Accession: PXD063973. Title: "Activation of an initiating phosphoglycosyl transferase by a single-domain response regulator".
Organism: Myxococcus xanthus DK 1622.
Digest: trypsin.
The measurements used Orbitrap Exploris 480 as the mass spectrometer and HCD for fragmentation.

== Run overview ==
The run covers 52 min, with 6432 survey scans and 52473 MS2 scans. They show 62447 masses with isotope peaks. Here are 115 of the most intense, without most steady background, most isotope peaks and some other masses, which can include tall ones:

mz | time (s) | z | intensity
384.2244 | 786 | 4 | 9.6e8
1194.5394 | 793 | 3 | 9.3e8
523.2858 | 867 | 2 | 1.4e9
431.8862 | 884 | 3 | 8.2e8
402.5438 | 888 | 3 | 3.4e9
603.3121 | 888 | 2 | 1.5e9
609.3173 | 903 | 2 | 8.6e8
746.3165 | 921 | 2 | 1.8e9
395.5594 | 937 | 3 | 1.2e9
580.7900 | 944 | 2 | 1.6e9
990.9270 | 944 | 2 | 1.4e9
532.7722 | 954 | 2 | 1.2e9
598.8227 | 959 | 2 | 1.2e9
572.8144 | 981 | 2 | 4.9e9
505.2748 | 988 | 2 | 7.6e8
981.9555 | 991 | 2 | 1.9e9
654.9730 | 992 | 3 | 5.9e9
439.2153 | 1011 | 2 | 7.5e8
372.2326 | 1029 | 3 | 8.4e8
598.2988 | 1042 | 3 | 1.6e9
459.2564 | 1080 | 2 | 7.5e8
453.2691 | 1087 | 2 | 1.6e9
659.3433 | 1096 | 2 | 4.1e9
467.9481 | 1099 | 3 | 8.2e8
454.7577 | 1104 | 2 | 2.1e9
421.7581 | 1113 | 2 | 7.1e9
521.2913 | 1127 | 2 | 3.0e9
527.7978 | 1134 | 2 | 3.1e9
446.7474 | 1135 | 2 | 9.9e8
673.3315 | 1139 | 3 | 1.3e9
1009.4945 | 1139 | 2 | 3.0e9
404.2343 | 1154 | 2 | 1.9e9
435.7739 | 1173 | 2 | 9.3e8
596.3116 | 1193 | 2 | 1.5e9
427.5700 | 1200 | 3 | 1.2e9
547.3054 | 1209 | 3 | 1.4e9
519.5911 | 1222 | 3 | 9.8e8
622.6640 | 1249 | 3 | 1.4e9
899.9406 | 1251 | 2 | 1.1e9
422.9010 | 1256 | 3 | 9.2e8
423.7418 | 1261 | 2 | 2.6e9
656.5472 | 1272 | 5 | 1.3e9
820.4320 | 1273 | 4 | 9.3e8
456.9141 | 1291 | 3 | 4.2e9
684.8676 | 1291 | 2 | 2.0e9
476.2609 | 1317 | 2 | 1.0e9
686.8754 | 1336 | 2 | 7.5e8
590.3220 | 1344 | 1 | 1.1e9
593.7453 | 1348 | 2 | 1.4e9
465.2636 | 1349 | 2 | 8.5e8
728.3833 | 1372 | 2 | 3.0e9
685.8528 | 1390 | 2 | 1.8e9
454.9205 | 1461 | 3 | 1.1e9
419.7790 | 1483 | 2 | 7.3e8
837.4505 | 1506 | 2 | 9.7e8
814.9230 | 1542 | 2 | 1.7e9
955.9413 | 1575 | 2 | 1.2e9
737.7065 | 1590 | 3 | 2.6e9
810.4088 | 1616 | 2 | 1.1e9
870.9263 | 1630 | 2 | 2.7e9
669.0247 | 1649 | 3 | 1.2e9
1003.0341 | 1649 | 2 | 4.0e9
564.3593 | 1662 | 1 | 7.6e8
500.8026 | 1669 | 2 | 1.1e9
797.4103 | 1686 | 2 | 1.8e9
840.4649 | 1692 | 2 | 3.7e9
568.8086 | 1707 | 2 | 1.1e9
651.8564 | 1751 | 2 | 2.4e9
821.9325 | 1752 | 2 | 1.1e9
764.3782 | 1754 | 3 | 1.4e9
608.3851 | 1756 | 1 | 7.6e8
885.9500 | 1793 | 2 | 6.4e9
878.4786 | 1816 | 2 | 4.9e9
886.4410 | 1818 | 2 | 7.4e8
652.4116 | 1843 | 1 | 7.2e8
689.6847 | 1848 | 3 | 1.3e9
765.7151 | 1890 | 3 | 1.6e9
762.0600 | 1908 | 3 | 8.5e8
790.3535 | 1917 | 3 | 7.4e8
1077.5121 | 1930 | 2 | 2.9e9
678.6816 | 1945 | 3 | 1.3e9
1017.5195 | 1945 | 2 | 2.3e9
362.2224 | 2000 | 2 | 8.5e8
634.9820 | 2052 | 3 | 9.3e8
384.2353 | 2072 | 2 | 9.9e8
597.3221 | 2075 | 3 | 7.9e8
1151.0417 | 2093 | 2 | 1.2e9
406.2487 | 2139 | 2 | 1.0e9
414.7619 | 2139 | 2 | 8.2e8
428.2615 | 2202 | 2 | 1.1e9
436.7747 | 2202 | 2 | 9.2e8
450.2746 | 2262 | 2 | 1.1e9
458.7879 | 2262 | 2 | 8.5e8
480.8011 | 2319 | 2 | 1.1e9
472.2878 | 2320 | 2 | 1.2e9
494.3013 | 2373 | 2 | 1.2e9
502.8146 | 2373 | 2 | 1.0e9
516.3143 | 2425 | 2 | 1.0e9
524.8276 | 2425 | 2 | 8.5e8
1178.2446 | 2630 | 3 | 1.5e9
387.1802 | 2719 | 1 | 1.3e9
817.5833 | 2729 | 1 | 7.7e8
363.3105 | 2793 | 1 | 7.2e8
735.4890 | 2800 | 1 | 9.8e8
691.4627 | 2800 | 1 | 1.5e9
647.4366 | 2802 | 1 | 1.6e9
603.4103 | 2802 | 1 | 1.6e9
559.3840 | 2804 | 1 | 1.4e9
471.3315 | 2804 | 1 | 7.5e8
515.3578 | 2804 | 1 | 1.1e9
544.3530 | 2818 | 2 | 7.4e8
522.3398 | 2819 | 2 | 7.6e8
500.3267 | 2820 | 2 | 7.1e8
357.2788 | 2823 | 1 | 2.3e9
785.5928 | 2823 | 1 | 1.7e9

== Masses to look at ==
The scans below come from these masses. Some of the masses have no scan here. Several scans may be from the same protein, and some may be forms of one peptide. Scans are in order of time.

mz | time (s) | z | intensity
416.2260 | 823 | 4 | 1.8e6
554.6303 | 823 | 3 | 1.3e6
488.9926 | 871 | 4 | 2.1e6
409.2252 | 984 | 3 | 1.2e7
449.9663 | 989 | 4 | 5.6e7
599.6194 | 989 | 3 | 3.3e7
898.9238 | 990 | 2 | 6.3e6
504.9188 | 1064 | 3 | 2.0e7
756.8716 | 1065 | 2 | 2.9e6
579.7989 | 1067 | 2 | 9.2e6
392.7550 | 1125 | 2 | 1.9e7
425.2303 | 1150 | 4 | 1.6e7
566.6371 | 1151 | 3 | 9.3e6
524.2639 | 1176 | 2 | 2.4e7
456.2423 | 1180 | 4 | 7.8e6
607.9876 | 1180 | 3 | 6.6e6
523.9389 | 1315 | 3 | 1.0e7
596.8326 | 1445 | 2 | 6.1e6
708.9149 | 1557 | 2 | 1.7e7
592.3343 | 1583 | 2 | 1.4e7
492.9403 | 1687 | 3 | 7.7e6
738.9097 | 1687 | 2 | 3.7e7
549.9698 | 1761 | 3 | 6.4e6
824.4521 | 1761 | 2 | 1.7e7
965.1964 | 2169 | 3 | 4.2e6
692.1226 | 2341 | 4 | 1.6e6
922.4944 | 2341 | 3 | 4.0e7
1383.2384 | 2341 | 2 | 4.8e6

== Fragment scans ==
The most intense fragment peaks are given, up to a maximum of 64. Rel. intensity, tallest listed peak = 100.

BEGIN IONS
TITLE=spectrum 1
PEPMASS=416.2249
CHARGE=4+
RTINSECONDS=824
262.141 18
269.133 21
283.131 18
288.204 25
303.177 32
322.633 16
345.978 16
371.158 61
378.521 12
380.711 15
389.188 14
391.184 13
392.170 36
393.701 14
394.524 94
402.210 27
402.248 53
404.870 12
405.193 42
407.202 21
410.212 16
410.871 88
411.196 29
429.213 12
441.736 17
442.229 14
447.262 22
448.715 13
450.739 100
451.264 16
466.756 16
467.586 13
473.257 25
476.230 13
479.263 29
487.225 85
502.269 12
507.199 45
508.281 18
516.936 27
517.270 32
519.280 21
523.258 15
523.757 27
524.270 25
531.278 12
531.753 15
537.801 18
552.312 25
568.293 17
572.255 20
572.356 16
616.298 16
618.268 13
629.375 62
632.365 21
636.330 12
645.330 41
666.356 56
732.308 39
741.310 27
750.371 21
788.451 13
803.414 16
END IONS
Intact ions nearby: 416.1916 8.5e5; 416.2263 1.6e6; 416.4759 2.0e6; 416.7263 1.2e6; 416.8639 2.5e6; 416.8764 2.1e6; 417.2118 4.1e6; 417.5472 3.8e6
What each peak is: 645.330 y12^2; 517.270 y14^3 13C; 516.936 y14^3; 473.257 y13^3; 632.365 y5; 519.280 y4; 262.141 y2; 466.756 y9^2; 391.184 y3; 788.451 y7; 467.586 b13^3; 636.330 y12-18^2; 429.213 b8-17^2; 502.269 b4; 531.278 y10^2
Rank 1: IMKEVEGSGVIKEDK (very likely)
From: Tetratricopeptide repeat protein (MXAN_4870, Q1D2U5)
Probably co-isolated: RGSEGMGGLVQR/3 at m/z 416.21, with 303.177 y2; 402.248 y3; 487.225 b5; 572.356 y5; 618.268 b6; 629.375 y6; 732.308 b8

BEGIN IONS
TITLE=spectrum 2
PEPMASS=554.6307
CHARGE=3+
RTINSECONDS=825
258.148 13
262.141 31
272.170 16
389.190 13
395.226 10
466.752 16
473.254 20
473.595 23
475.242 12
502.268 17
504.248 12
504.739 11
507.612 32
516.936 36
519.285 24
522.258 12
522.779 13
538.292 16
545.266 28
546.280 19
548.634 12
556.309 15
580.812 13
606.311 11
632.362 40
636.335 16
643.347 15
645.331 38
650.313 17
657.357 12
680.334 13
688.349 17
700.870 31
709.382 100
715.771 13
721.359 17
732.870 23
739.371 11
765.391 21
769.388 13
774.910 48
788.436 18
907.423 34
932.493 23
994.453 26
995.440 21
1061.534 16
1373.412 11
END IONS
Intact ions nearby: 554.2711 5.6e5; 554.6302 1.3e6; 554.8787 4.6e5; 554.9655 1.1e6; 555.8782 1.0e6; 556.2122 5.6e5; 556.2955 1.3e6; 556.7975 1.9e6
Same neutral mass as scan 1, at another charge and at about the same time. Shared peaks include scan 1's y2, y4, y5, y7, y9^2, y12^2, y13^3 and y14^3.
What each peak is: 709.382 y13^2; 774.910 y14^2; 632.362 y5; 645.331 y12^2; 516.936 y14^3; 262.141 y2; 700.870 b13^2; 519.285 y4; 932.493 y9; 473.254 y13^3; 788.436 y7; 502.268 b4; 466.752 y9^2; 636.335 y12-18^2; 1061.534 y10; 580.812 y11^2; 769.388 b7-18; 548.634 precursor-18^3
Rank 1: IMKEVEGSGVIKEDK (near certain)
From: Tetratricopeptide repeat protein (MXAN_4870, Q1D2U5)

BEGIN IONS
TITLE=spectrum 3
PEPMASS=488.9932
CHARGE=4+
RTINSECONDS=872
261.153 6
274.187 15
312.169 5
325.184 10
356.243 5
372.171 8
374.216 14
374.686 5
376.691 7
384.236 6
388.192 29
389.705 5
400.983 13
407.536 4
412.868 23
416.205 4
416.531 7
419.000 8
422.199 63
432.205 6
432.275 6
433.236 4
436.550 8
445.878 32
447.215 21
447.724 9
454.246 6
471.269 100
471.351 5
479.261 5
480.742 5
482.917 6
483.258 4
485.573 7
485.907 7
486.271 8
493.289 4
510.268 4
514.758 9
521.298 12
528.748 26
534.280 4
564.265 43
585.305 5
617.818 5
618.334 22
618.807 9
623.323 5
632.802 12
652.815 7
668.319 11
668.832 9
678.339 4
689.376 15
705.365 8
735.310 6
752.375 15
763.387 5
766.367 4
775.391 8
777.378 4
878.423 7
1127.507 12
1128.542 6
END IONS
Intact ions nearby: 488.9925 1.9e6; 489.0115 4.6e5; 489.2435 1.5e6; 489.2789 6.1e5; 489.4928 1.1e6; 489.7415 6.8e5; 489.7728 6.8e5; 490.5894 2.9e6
What each peak is: 471.269 y5; 422.199 b10^3; 564.265 b9^2; 445.878 b11^3; 528.748 b8^2; 618.334 y6; 447.215 b7^2; 689.376 y7; 374.216 y4; 521.298 b4; 1127.507 b9; 632.802 b10^2; 668.319 b11^2; 325.184 b5^2; 372.171 internal-YAH; 652.815 y12^2; 384.236 b3; 454.246 y5-17; 261.153 b4^2; 356.243 a3; 389.705 b6^2
Rank 1: RNIHQEDYAHAFPGAAR (near certain)
From: UDP-N-acetylmuramate:L-alanyl-gamma-D-glutamyl-meso-diaminopimelate ligase (mpl, Q1DB17)

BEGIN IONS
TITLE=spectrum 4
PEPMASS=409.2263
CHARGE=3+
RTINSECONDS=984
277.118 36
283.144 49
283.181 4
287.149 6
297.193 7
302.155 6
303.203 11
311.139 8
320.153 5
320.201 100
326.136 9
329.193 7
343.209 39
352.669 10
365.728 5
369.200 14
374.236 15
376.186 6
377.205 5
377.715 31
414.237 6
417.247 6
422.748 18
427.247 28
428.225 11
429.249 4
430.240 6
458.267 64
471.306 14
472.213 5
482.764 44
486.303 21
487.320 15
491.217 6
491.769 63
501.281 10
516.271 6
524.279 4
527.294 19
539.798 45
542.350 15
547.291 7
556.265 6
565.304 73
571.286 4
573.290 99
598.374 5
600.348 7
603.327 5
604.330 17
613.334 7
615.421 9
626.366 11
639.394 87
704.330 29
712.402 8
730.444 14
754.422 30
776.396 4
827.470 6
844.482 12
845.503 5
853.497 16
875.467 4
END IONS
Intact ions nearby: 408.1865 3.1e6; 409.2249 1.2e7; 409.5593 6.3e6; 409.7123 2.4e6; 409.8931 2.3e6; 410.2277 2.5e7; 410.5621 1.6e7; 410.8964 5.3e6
What each peak is: 458.267 y9^2; 283.144 a2; 539.798 y10^2; 422.748 y8^2; 487.320 y5; 374.236 y4; 730.444 y7; 844.482 y8; 303.203 y3; 615.421 y6; 311.139 b2; 613.334 precursor^2; 827.470 y8-17; 414.237 y8-17^2; 365.728 y7^2
Rank 1: FYANDKLAVGK (very likely)
From: Tetratricopeptide repeat protein (MXAN_4870, Q1D2U5)
Probably co-isolated: LMGFGHR/2 at m/z 409.21, with 302.155 b3; 369.200 y3; 516.271 y4; 573.290 y5; 704.330 y6

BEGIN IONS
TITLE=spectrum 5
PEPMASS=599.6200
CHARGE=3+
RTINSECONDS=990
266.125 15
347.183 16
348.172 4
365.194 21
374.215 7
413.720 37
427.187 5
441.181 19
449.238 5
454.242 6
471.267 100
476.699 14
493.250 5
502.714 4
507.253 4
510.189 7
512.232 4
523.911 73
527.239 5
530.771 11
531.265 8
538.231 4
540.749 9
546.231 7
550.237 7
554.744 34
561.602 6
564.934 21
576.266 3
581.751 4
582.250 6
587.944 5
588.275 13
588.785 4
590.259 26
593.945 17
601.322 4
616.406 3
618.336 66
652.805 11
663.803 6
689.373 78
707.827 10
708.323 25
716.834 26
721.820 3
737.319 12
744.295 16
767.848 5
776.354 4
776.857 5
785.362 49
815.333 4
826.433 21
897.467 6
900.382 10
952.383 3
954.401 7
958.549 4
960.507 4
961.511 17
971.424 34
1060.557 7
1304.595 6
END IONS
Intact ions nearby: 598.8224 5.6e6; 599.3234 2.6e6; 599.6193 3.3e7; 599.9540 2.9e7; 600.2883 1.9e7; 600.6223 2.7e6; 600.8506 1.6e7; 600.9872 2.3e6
Against scan 3, this peptide measures about 156.11 Da lighter. The peaks in common include that scan's y4, y5, y6, y7 and y12^2. Moved by the same mass, divided by the ion's charge: that scan's b4 to 365.194 (b3 here), b9 to 971.424 (b8 here), b10^2 to 554.744 (b9^2 here), b11^2 to 590.259 (b10^2 here).
What each peak is: 471.267 y5; 689.373 y7; 523.911 y14^3; 618.336 y6; 785.362 y14^2; 413.720 y8^2; 554.744 b9^2; 971.424 b8; 716.834 y13^2; 590.259 b10^2; 708.323 y13-17^2; 826.433 y8; 365.194 b3; 593.945 precursor-17^3; 347.183 b3-18; 266.125 internal-HQ; 737.319 b6; 530.771 y10^2; 652.805 y12^2; 707.827 y13-18^2; 900.382 b7; 954.401 b8-17; 374.215 y4; 546.231 b9-17^2; 454.242 y5-17; 1304.595 y12; 897.467 y9; 663.803 b11^2; 561.602 y15^3; 582.250 b10-17^2 13C; 449.238 y9^2; 493.250 b4; 767.848 b14-17^2; 776.857 y14-17^2; 776.354 b14^2; 581.751 b10-17^2
Rank 1: NIHQEDYAHAFPGAAR (near certain)
From: UDP-N-acetylmuramate:L-alanyl-gamma-D-glutamyl-meso-diaminopimelate ligase (mpl, Q1DB17)

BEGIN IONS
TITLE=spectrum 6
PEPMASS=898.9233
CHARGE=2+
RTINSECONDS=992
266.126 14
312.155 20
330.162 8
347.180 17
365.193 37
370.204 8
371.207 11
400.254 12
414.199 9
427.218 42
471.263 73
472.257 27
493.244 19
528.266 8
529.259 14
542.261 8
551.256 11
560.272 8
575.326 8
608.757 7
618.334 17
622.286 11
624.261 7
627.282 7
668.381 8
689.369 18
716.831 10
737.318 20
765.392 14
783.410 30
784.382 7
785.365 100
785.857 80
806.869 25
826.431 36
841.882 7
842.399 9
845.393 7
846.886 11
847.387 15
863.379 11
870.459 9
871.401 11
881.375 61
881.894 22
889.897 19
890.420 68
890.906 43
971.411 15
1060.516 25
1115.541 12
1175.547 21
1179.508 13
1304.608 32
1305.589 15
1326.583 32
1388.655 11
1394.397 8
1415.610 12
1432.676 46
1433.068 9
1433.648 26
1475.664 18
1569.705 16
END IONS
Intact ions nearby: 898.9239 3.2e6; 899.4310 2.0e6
Same neutral mass as scan 5, at another charge and at about the same time. Shared peaks include that scan's b8, y5, y6, y7, y8, y12, y13^2 and y14^2.
What each peak is: 785.365 y14^2; 471.263 y5; 890.420 precursor-17^2; 1432.676 y13; 365.193 b3; 826.431 y8; 1304.608 y12; 1326.583 b11; 1060.516 y10; 1175.547 y11; 737.318 b6; 493.244 b4; 689.369 y7; 618.334 y6; 347.180 b3-18; 1569.705 y14; 971.411 b8; 266.126 internal-HQ; 1179.508 b10; 1415.610 y13-17; 622.286 b5; 716.831 y13^2
Rank 1: NIHQEDYAHAFPGAAR (near certain)
From: UDP-N-acetylmuramate:L-alanyl-gamma-D-glutamyl-meso-diaminopimelate ligase (mpl, Q1DB17)

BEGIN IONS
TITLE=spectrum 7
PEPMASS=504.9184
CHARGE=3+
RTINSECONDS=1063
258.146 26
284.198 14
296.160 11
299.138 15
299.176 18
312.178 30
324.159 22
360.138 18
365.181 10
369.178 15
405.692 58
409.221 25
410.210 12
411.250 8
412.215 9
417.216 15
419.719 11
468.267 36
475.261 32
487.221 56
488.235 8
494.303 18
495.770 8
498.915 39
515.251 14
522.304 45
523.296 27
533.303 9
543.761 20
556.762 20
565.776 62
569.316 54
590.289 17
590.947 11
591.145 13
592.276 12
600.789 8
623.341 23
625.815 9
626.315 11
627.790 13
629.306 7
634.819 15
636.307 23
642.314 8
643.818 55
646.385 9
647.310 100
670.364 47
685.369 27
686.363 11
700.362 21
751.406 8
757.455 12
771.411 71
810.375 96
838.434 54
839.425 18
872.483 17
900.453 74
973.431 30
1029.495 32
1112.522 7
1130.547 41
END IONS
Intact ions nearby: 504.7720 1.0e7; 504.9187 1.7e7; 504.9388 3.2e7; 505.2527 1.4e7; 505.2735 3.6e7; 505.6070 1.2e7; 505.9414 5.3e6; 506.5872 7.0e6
What each peak is: 647.310 y6; 810.375 y7; 405.692 y7^2; 487.221 y8^2; 522.304 b5-18; 498.915 precursor-18^3; 475.261 y4; 973.431 y8; 685.369 b6-18; 523.296 b5-17; 409.221 b4-18; 636.307 y11^2; 324.159 y6^2; 543.761 y9^2; 590.289 y5; 627.790 y11-17^2; 410.210 b4-17; 592.276 y10-17^2; 296.160 b3-17; 686.363 b6-17; 600.789 y10^2; 629.306 y6-18
Rank 1: QLANLYYGDGKDR (near certain)
From: Tetratricopeptide repeat protein (MXAN_4870, Q1D2U5)
Probably co-isolated: ILGVTEETTTGVHR/3 at m/z 504.94, with 284.198 b3; 312.178 y2; 468.267 y4; 569.316 y5; 670.364 y6; 771.411 y7; 900.453 y8; 1029.495 y9; 1130.547 y10

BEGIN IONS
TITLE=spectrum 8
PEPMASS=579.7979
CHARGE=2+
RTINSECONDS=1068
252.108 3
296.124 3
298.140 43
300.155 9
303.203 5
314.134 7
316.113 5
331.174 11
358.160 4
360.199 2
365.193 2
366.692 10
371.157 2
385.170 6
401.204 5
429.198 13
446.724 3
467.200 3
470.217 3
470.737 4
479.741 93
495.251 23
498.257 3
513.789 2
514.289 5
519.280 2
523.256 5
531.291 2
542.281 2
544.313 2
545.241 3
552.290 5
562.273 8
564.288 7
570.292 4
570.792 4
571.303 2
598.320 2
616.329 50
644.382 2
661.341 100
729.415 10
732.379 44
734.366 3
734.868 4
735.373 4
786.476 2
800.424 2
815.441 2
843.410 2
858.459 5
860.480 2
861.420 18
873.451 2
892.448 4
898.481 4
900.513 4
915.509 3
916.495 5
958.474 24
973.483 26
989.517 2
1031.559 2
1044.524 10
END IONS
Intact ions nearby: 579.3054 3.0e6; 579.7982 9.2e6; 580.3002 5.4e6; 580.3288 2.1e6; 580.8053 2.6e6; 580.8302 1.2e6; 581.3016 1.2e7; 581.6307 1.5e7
What each peak is: 661.341 y6; 479.741 y9^2; 732.379 y7; 298.140 internal-PEA; 958.474 y9; 861.420 y8; 331.174 y6^2; 366.692 y7^2; 564.288 y5; 314.134 internal-SPE; 385.170 internal-SPEA; 523.256 y10^2; 570.792 precursor-18^2; 470.737 y9-18^2; 498.257 b5; 296.124 internal-SPE-18; 843.410 y8-18; 360.199 y3
Rank 1: LSPEAPGFQGR (near certain)
From: Tetratricopeptide repeat protein (MXAN_4870, Q1D2U5)

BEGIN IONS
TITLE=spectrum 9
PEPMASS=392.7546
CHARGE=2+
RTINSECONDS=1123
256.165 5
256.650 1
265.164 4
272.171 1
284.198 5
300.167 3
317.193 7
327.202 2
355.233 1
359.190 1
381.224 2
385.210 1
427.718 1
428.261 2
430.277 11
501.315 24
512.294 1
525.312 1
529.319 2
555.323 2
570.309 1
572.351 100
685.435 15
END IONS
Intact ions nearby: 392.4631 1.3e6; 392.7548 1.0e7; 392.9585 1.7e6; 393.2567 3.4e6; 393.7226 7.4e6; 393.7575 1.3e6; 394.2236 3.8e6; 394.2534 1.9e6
What each peak is: 572.351 y6; 501.315 y5; 685.435 y7; 430.277 y4; 317.193 y3; 256.165 internal-LAA; 284.198 b3; 300.167 y3-17; 327.202 internal-AALA; 555.323 y6-17; 355.233 b4
Rank 1: VLAALAAR (near certain)
From: UDP-N-acetylmuramate:L-alanyl-gamma-D-glutamyl-meso-diaminopimelate ligase (mpl, Q1DB17)

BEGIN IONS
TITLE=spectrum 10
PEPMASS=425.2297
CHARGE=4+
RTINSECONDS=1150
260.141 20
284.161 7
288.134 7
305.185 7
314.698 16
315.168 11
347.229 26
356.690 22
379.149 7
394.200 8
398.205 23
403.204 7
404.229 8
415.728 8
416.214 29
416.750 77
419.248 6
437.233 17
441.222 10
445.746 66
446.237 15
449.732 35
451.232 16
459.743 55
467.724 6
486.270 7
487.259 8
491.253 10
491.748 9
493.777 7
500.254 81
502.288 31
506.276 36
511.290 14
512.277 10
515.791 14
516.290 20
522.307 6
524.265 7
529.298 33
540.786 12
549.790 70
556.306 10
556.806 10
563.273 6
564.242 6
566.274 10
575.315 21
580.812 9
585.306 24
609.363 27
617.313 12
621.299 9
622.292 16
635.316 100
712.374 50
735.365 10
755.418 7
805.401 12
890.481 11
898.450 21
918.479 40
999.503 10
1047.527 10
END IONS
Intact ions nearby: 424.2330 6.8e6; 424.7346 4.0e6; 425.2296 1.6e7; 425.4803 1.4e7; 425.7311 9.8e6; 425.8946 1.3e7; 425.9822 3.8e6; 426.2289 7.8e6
What each peak is: 500.254 y8^2; 549.790 y9^2; 712.374 y6; 449.732 y7^2; 529.298 b5; 416.214 b4; 585.306 y10^2; 398.205 b4-18; 356.690 y6^2; 898.450 y7; 575.315 y5; 511.290 b5-18; 540.786 y9-18^2; 315.168 internal-LSN; 491.253 y8-18^2; 512.277 b5-17; 999.503 y8; 284.161 b3-18; 524.265 internal-VTWH
Rank 1: TLSNLAVTWHNEGKK (near certain)
From: Tetratricopeptide repeat protein (MXAN_4870, Q1D2U5)

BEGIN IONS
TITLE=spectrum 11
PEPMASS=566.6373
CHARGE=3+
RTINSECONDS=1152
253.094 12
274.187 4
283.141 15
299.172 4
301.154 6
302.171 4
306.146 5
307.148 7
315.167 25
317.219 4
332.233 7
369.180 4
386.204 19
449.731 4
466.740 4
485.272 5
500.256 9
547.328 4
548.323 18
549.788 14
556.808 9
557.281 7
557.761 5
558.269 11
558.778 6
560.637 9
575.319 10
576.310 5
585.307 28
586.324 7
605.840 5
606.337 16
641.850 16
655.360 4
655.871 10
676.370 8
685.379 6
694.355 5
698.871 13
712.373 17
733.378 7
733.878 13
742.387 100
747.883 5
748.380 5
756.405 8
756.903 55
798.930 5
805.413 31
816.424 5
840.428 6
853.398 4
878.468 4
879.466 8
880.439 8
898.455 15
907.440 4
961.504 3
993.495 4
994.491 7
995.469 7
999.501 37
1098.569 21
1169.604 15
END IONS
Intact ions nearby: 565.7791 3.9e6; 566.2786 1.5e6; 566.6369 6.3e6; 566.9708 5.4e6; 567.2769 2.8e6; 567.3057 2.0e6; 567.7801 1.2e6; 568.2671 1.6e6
Same neutral mass as scan 10, in a different charge state and at about the same time. The peaks in common include scan 10's y5, y6, y7, y7^2, y8, y8^2, y9^2 and y10^2.
What each peak is: 742.387 y13^2; 999.501 y8; 585.307 y10^2; 315.167 internal-LSN; 1098.569 y9; 386.204 internal-SNLA; 712.373 y6; 641.850 y11^2; 1169.604 y10; 898.455 y7; 549.788 y9^2; 733.878 y13-17^2; 698.871 y12^2; 575.319 y5; 500.256 y8^2; 560.637 precursor-18^3; 880.439 y7-18; 733.378 y13-18^2; 332.233 y3; 798.930 y14^2; 299.172 internal-NLA; 449.731 y7^2; 302.171 b3
Rank 1: TLSNLAVTWHNEGKK (near certain)
From: Tetratricopeptide repeat protein (MXAN_4870, Q1D2U5)

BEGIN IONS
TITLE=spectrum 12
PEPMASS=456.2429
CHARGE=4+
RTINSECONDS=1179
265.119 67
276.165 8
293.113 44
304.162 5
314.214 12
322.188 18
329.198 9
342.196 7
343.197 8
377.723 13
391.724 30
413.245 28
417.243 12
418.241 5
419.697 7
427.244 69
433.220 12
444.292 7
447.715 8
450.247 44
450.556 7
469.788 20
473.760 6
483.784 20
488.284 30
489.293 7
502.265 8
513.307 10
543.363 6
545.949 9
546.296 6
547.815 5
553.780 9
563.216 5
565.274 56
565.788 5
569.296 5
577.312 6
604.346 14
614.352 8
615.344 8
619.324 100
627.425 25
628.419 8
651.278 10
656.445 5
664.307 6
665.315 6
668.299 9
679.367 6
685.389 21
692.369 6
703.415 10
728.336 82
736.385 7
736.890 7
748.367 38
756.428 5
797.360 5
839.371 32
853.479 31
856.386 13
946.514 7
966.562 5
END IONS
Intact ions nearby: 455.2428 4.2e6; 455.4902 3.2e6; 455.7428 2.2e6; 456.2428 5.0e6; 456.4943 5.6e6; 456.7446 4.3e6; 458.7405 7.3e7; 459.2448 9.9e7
What each peak is: 728.336 y5; 427.244 b8^2; 565.274 y4; 450.247 y3; 839.371 y6-17; 853.479 b8; 391.724 b7^2; 685.389 b6; 483.784 b9^2; 322.188 y2; 433.220 y3-17; 343.197 b6^2; 614.352 b5; 419.697 y6-18^2; 547.815 b10^2; 418.241 b8-18^2; 966.562 b9
Rank 1: KKEEVAPALQYDQFR (near certain)
From: Tetratricopeptide repeat protein (MXAN_4870, Q1D2U5)

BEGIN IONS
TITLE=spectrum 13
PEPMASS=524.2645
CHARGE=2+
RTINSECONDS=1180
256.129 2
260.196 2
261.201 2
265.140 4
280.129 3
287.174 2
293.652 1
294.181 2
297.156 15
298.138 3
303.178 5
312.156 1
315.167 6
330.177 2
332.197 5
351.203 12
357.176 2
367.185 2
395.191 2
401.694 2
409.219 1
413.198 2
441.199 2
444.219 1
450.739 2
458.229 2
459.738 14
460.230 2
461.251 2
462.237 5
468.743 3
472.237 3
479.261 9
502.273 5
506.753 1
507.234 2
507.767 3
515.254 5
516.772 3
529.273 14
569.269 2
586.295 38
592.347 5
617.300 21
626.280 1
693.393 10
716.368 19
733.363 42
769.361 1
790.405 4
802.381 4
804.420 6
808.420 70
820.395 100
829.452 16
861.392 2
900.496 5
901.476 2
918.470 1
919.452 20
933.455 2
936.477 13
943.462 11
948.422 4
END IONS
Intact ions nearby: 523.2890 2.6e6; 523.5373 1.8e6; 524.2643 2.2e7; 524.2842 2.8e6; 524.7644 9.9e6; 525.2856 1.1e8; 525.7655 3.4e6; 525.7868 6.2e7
What each peak is: 820.395 y8; 733.363 y7; 586.295 y6; 297.156 b3-18; 529.273 y5; 315.167 b3; 462.237 b4; 303.178 y3; 802.381 b8; 265.140 y5^2; 298.138 b3-17; 367.185 y7^2; 287.174 a3; 401.694 y8-18^2; 569.269 y6-17; 293.652 y6^2
Rank 1: NLSFGPEGAR (near certain)
From: UDP-N-acetylmuramate:L-alanyl-gamma-D-glutamyl-meso-diaminopimelate ligase (mpl, Q1DB17)

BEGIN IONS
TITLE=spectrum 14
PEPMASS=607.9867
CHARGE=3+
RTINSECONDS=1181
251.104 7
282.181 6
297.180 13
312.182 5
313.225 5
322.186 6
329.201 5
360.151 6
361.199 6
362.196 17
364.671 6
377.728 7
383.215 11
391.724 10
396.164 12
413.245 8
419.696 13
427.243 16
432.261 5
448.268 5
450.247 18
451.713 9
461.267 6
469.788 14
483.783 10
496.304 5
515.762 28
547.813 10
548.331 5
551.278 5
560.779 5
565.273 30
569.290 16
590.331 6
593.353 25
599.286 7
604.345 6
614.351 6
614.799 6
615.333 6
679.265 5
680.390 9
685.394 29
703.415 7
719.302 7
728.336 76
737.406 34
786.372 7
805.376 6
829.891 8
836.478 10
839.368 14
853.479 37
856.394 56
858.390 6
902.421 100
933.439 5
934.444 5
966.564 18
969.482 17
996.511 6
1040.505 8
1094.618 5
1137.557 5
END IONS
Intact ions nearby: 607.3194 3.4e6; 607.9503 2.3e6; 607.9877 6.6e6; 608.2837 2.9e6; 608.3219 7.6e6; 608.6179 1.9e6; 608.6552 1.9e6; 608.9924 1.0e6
The same neutral mass as scan 12, in a different charge state and at about the same time. Recurring here: that scan's b8^2, b9, b9^2, b10^2, y2, y3, y4 and y5.
What each peak is: 728.336 y5; 856.394 y6; 853.479 b8; 565.273 y4; 685.394 b6; 966.564 b9; 450.247 y3; 969.482 y7; 427.243 b8^2; 569.290 y9^2; 839.368 y6-17; 419.696 y6-18^2; 383.215 b7-17^2; 547.813 b10^2; 391.724 b7^2; 483.783 b9^2; 1040.505 y8; 614.351 b5; 322.186 y2; 364.671 y5^2; 282.181 internal-PAL; 1137.557 y9; 1094.618 b10; 560.779 y9-17^2
Rank 1: KKEEVAPALQYDQFR (near certain)
From: Tetratricopeptide repeat protein (MXAN_4870, Q1D2U5)
Probably co-isolated: YSGQQDFC[+57.0215]VGSPIAHR/3 at m/z 607.95, with 251.104 b2; 593.353 y5; 679.265 b6; 737.406 y7; 836.478 y8; 996.511 y9

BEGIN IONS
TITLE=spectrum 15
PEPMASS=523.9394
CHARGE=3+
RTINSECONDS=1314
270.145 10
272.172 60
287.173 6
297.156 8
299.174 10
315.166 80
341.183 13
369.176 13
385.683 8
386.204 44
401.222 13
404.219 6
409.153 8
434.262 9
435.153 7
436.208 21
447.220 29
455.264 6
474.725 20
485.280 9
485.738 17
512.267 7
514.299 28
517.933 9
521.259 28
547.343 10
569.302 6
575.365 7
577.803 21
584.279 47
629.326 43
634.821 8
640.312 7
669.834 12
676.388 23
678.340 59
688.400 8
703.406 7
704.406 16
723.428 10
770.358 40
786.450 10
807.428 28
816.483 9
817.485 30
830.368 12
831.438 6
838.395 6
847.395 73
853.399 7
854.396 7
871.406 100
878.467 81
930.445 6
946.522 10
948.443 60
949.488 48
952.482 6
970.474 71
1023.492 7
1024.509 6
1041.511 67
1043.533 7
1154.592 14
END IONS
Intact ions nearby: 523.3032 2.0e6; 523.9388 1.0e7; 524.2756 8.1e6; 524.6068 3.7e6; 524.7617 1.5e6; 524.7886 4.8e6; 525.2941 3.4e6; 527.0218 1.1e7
Compared with scan 10, the neutral mass is about 128.09 Da lighter. Moved by the same mass, divided by the ion's charge: that scan's y5 to 447.220 (y4 here), y6 to 584.279 (y5 here), y7 to 770.358 (y6 here), y7^2 to 385.683 (y6^2 here), y8 to 871.406 (y7 here).
What each peak is: 871.406 y7; 315.166 y3-18; 970.474 y8; 1041.511 y9; 678.340 y12^2; 584.279 y5; 386.204 internal-SNLA; 770.358 y6; 447.220 y4; 521.259 y9^2; 577.803 y10^2; 436.208 y7^2; 485.738 y8^2; 1154.592 y10; 299.174 internal-NLA; 517.933 precursor-18^3; 385.683 y6^2; 634.821 y11^2; 854.396 y7-18 13C; 512.267 b5-17; 1023.492 y9-18; 853.399 y7-18
Rank 1: TLSNLAVTWHNEGK (near certain)
From: Tetratricopeptide repeat protein (MXAN_4870, Q1D2U5)
Probably co-isolated: VAAMEISSLK/2 at m/z 524.79, with 434.262 y4; 547.343 y5; 676.388 y6; 807.428 y7; 878.467 y8

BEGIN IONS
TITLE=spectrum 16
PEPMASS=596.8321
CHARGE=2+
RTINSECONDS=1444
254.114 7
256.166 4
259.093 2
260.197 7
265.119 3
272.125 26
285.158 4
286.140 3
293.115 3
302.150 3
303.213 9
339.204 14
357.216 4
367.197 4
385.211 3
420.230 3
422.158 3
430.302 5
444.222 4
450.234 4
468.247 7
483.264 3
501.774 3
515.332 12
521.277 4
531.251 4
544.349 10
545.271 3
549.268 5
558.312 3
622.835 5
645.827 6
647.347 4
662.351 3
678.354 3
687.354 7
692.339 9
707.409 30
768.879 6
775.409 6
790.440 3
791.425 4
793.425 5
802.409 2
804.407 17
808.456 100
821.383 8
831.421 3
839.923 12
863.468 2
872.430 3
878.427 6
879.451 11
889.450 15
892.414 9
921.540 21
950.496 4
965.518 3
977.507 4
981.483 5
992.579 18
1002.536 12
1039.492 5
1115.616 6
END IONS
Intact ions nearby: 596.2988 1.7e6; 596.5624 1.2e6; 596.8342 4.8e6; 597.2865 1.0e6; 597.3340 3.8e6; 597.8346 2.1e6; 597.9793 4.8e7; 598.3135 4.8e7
What each peak is: 808.456 y7; 707.409 y6; 272.125 b3; 921.540 y8; 992.579 y9; 544.349 y5; 260.197 y2; 254.114 b3-18; 468.247 b5-18; 430.302 y4; 357.216 a4; 256.166 internal-AAI; 791.425 y7-17; 367.197 b4-18; 285.158 internal-NGL; 265.119 internal-TY; 385.211 b4; 790.440 y7-18
Rank 1: EAAITYNGLIK (near certain)
From: Tetratricopeptide repeat protein (MXAN_4870, Q1D2U5)

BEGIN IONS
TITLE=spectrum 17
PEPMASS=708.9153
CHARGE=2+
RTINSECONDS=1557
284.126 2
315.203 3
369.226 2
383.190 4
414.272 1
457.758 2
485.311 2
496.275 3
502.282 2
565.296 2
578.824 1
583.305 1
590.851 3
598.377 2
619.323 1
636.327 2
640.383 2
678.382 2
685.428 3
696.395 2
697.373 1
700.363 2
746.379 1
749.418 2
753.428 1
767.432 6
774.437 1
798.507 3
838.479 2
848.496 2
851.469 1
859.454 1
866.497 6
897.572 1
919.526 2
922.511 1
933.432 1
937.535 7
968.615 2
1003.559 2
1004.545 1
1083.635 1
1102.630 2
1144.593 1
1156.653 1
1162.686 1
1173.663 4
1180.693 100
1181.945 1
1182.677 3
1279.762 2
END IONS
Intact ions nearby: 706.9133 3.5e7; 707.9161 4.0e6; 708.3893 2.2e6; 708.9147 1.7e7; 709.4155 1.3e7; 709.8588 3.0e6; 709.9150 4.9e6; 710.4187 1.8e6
What each peak is: 937.535 b8; 919.526 b8-18; 753.428 b6
Rank 1: RPELEKALVAYK (long shot)
From: Tetratricopeptide repeat protein (MXAN_4870, Q1D2U5), if the peptide is right

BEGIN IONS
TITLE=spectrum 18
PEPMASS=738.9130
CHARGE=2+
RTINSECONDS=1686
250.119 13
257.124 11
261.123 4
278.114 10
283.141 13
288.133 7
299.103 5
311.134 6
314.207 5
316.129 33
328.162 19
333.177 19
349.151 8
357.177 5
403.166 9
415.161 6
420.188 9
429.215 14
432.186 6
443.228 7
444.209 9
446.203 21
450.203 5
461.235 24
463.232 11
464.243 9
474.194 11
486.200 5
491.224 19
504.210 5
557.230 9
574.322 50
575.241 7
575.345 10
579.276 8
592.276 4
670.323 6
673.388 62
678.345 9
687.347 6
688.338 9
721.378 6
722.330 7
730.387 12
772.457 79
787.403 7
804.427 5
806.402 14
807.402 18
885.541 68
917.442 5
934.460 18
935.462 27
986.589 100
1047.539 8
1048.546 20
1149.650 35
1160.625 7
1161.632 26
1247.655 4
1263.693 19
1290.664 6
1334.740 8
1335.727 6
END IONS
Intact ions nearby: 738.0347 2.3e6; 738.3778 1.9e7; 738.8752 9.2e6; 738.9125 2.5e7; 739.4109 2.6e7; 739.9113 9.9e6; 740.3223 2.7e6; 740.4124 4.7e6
What each peak is: 986.589 y9; 772.457 y7; 885.541 y8; 673.388 y6; 574.322 y5; 1149.650 y10; 461.235 y4; 333.177 y3; 491.224 b5; 328.162 b4; 1263.693 y11; 250.119 internal-NY-28; 730.387 precursor-17^2; 463.232 a5; 257.124 internal-AAN; 474.194 b5-17; 278.114 internal-NY; 444.209 y4-17; 688.338 b7-17; 420.188 internal-AANY; 1334.740 y12; 349.151 internal-ANY; 787.403 b8-17; 575.241 b6-17; 443.228 y4-18; 311.134 b4-17; 687.347 b7-18; 804.427 b8; 357.177 internal-LQD; 314.207 internal-TLV; 592.276 b6
Rank 1: AAANYTLVVLQDAK (very likely)
From: Tetratricopeptide repeat protein (MXAN_4870, Q1D2U5)
Probably co-isolated: WELLQQVDTSTR/2 at m/z 738.38, with 316.129 b2; 429.215 b3; 579.276 y5; 678.345 y6; 806.402 y7; 934.460 y8; 1047.539 y9; 1160.625 y10

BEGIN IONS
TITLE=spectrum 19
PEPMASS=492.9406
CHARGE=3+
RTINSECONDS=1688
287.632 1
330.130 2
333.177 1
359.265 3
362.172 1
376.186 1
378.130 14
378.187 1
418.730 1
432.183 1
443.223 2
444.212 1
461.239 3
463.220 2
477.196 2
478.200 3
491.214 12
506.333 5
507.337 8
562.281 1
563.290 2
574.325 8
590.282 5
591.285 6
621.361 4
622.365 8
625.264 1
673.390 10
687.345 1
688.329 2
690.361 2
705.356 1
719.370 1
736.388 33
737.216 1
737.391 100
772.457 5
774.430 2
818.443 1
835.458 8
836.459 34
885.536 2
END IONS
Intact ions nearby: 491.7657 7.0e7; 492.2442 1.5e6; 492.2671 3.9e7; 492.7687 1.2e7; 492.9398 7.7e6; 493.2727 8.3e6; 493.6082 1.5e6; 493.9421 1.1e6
Same neutral mass as scan 18, at another charge and at about the same time. Recurring here: that scan's y3, y4, y5, y6, y7 and y8.
What each peak is: 673.390 y6; 574.325 y5; 772.457 y7; 461.239 y4; 688.329 b7-17; 885.536 y8; 443.223 y4-18; 333.177 y3; 705.356 b7; 687.345 b7-18; 444.212 y4-17
Rank 1: AAANYTLVVLQDAK (very likely)
From: Tetratricopeptide repeat protein (MXAN_4870, Q1D2U5)

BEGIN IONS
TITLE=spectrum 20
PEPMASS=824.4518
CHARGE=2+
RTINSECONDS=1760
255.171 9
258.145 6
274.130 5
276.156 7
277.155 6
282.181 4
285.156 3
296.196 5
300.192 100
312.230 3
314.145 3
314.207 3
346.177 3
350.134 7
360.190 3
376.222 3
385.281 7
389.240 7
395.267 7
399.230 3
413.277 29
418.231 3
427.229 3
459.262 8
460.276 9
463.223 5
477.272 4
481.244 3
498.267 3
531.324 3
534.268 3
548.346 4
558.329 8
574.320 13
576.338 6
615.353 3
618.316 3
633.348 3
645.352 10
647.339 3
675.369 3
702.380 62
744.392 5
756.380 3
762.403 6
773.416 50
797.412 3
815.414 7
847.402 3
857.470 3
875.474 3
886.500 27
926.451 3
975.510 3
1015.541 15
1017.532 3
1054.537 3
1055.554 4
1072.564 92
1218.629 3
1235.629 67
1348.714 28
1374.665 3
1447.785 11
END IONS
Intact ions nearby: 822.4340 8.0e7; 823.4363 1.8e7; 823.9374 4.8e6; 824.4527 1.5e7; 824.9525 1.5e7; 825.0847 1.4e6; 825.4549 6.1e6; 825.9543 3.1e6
What each peak is: 300.192 b3; 1072.564 y11; 1235.629 y12; 702.380 y7; 773.416 y8; 413.277 b4; 1348.714 y13; 886.500 y9; 1015.541 y10; 574.320 y5; 1447.785 y14; 645.352 y6; 460.276 y4; 558.329 b5-18; 385.281 a4; 389.240 y3; 395.267 b4-18; 276.156 y2; 350.134 internal-YGE; 762.403 b7; 277.155 internal-LY; 258.145 y2-18; 576.338 b5; 463.223 internal-LYGE; 744.392 b7-18; 548.346 a5; 282.181 b3-18; 314.145 internal-AGAN; 857.470 b8-18; 615.353 b6-18; 618.316 y12^2; 312.230 internal-VVL; 376.222 internal-VLY
Rank 1: TVVLYGELAGANALEK (near certain)
From: Tetratricopeptide repeat protein (MXAN_4870, Q1D2U5)

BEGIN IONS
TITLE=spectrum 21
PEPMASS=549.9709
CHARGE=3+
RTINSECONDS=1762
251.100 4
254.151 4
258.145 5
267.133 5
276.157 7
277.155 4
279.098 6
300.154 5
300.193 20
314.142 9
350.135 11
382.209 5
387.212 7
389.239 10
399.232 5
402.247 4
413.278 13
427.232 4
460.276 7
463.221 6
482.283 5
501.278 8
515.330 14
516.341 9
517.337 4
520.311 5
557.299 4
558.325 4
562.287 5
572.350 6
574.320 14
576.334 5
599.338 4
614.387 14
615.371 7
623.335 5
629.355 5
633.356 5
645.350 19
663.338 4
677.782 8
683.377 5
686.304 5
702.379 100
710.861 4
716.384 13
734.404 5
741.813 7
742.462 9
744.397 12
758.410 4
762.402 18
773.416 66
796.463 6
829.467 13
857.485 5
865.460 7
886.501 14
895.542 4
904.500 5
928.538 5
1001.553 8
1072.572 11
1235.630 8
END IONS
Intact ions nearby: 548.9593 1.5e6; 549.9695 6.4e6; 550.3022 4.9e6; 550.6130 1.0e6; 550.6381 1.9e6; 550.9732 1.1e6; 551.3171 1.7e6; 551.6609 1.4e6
Same neutral mass as scan 20, in a different charge state and at about the same time. Recurring here: scan 20's y4, y5, y6, y7, y8, y9, y11 and y12.
What each peak is: 702.379 y7; 773.416 y8; 300.193 b3; 645.350 y6; 762.402 b7; 574.320 y5; 886.501 y9; 413.278 b4; 744.397 b7-18; 350.135 internal-YGE; 1072.572 y11; 389.239 y3; 1235.630 y12; 276.157 y2; 460.276 y4; 387.212 y8^2; 463.221 internal-LYGE; 734.404 a7; 258.145 y2-18; 857.485 b8-18; 300.154 internal-GEL; 576.334 b5; 633.356 b6; 277.155 internal-LY; 558.325 b5-18; 557.299 y5-17
Rank 1: TVVLYGELAGANALEK (near certain)
From: Tetratricopeptide repeat protein (MXAN_4870, Q1D2U5)
Probably co-isolated: YDVTNEVLSFGIHR/3 at m/z 550.61, with 279.098 b2; 482.283 y4; 629.355 y5; 716.384 y6; 829.467 y7; 928.538 y8

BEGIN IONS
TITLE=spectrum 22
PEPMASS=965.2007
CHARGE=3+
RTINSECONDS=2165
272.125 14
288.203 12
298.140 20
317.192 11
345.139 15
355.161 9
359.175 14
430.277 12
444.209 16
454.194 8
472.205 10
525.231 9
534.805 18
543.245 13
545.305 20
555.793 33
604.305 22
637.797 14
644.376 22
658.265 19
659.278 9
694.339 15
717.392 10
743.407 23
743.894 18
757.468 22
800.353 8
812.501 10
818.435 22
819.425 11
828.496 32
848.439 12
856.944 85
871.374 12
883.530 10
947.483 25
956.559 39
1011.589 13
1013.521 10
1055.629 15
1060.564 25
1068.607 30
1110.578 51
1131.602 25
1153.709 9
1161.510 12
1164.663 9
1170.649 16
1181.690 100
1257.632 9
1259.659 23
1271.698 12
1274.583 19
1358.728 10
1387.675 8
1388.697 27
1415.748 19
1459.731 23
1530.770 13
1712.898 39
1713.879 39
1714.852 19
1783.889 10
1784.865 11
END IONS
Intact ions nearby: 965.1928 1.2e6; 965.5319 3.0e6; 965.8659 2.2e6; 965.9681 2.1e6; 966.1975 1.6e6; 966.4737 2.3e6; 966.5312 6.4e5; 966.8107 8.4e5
What each peak is: 1181.690 b11; 856.944 y17^2; 1712.898 y17; 956.559 y9; 828.496 y8; 1068.607 b10; 1060.564 b21-17^2; 757.468 y7; 644.376 y6; 545.305 y5; 298.140 internal-PAE; 1415.748 y14; 534.805 b10^2; 1170.649 y11; 444.209 internal-TDVQ; 345.139 internal-AEGS; 1055.629 y10; 1011.589 b9; 1271.698 y12; 430.277 y4; 848.439 y17-17^2; 317.192 y3; 1358.728 y13; 812.501 b7; 883.530 b8; 355.161 internal-PAEG; 1164.663 b11-17
Rank 1: KLITDLQAQGIPAEGSTDVQALVDLAAR (very likely)
From: UDP-N-acetylmuramate:L-alanyl-gamma-D-glutamyl-meso-diaminopimelate ligase (mpl, Q1DB17)
Probably co-isolated: EAAEAAEQALETLSNDIR/2 at m/z 965.97, with 272.125 b3; 288.203 y2; 472.205 b5; 543.245 b6; 604.305 y5; 717.392 y6; 818.435 y7; 947.483 y8; 1131.602 y10; 1259.659 y11; 1388.697 y12; 1530.770 y14

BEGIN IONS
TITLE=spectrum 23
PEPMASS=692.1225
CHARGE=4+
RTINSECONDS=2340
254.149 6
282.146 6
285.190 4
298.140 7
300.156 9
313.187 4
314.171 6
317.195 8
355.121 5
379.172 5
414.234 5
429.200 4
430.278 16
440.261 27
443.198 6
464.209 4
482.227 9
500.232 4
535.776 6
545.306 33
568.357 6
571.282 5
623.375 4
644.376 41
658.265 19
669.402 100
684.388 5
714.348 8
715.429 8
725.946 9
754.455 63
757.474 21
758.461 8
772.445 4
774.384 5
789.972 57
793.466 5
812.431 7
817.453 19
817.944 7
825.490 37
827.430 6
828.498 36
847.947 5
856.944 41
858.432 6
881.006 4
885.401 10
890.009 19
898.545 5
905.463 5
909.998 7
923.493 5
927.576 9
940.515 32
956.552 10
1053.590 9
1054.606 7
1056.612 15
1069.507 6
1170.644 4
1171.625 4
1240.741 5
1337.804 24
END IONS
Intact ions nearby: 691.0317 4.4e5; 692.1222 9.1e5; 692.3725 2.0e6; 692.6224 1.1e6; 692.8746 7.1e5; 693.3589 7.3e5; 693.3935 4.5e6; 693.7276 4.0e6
Against scan 22, the neutral mass is about 128.12 Da lighter. The peaks in common include that scan's y3, y4, y5, y6, y8, y9, y11 and y17^2. Shifted by that mass: scan 22's b7 to 684.388 (b6 here), b11 to 1053.590 (b10 here).
What each peak is: 856.944 y17^2; 644.376 y6; 828.498 y8; 545.306 y5; 940.515 b9; 430.278 y4; 956.552 y9; 300.156 internal-DLA; 1053.590 b10; 317.195 y3; 298.140 internal-PAE; 314.171 y6-17^2; 923.493 b9-17; 684.388 b6; 847.947 y17-18^2; 1170.644 y11; 313.187 internal-LQA
Rank 1: LITDLQAQGIPAEGSTDVQALVDLAAR (very likely)
From: UDP-N-acetylmuramate:L-alanyl-gamma-D-glutamyl-meso-diaminopimelate ligase (mpl, Q1DB17)

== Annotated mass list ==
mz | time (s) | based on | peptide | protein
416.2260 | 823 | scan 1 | IMKEVEGSGVIKEDK | Tetratricopeptide repeat protein (Q1D2U5)
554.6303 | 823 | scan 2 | IMKEVEGSGVIKEDK | Tetratricopeptide repeat protein (Q1D2U5)
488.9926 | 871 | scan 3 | RNIHQEDYAHAFPGAAR | mpl
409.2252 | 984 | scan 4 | FYANDKLAVGK | Tetratricopeptide repeat protein (Q1D2U5)
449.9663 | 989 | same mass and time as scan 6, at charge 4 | NIHQEDYAHAFPGAAR | mpl
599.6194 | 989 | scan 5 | NIHQEDYAHAFPGAAR | mpl
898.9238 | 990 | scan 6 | NIHQEDYAHAFPGAAR | mpl
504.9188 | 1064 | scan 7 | QLANLYYGDGKDR | Tetratricopeptide repeat protein (Q1D2U5)
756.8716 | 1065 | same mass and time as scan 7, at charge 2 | QLANLYYGDGKDR | Tetratricopeptide repeat protein (Q1D2U5)
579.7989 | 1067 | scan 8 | LSPEAPGFQGR | Tetratricopeptide repeat protein (Q1D2U5)
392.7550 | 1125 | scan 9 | VLAALAAR | mpl
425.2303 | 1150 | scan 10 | TLSNLAVTWHNEGKK | Tetratricopeptide repeat protein (Q1D2U5)
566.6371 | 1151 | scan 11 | TLSNLAVTWHNEGKK | Tetratricopeptide repeat protein (Q1D2U5)
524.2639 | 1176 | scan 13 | NLSFGPEGAR | mpl
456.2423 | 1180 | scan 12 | KKEEVAPALQYDQFR | Tetratricopeptide repeat protein (Q1D2U5)
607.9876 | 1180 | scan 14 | KKEEVAPALQYDQFR | Tetratricopeptide repeat protein (Q1D2U5)
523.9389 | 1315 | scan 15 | TLSNLAVTWHNEGK | Tetratricopeptide repeat protein (Q1D2U5)
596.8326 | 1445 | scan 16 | EAAITYNGLIK | Tetratricopeptide repeat protein (Q1D2U5)
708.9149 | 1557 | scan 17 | RPELEKALVAYK (only a guess) | Tetratricopeptide repeat protein (Q1D2U5), if the peptide is right
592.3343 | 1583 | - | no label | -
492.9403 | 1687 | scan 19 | AAANYTLVVLQDAK | Tetratricopeptide repeat protein (Q1D2U5)
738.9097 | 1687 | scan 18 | AAANYTLVVLQDAK | Tetratricopeptide repeat protein (Q1D2U5)
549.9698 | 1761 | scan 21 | TVVLYGELAGANALEK | Tetratricopeptide repeat protein (Q1D2U5)
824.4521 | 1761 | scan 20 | TVVLYGELAGANALEK | Tetratricopeptide repeat protein (Q1D2U5)
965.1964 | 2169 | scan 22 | KLITDLQAQGIPAEGSTDVQALVDLAAR | mpl
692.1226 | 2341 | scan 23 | LITDLQAQGIPAEGSTDVQALVDLAAR | mpl
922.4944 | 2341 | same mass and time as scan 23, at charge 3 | LITDLQAQGIPAEGSTDVQALVDLAAR | mpl
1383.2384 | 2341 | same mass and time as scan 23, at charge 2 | LITDLQAQGIPAEGSTDVQALVDLAAR | mpl

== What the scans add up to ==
- Scans 1, 2, 4, 7, 8, 10, 11, 12, 14, 15, 16, 18, 19, 20 and 21: 10 peptides of Tetratricopeptide repeat protein (MXAN_4870, Q1D2U5). These scans cover residues 77-91, 305-320, 372-395, 399-409, 433-447, 462-476, 524-537 and 690-700 of its 1218 residues. Scan 17 may belong here too.
- Scans 3, 5, 6, 9, 13, 22 and 23: 6 peptides of UDP-N-acetylmuramate:L-alanyl-gamma-D-glutamyl-meso-diaminopimelate ligase (mpl, Q1DB17). These scans cover residues 257-266, 374-390, 412-439 and 462-469 of its 474 residues.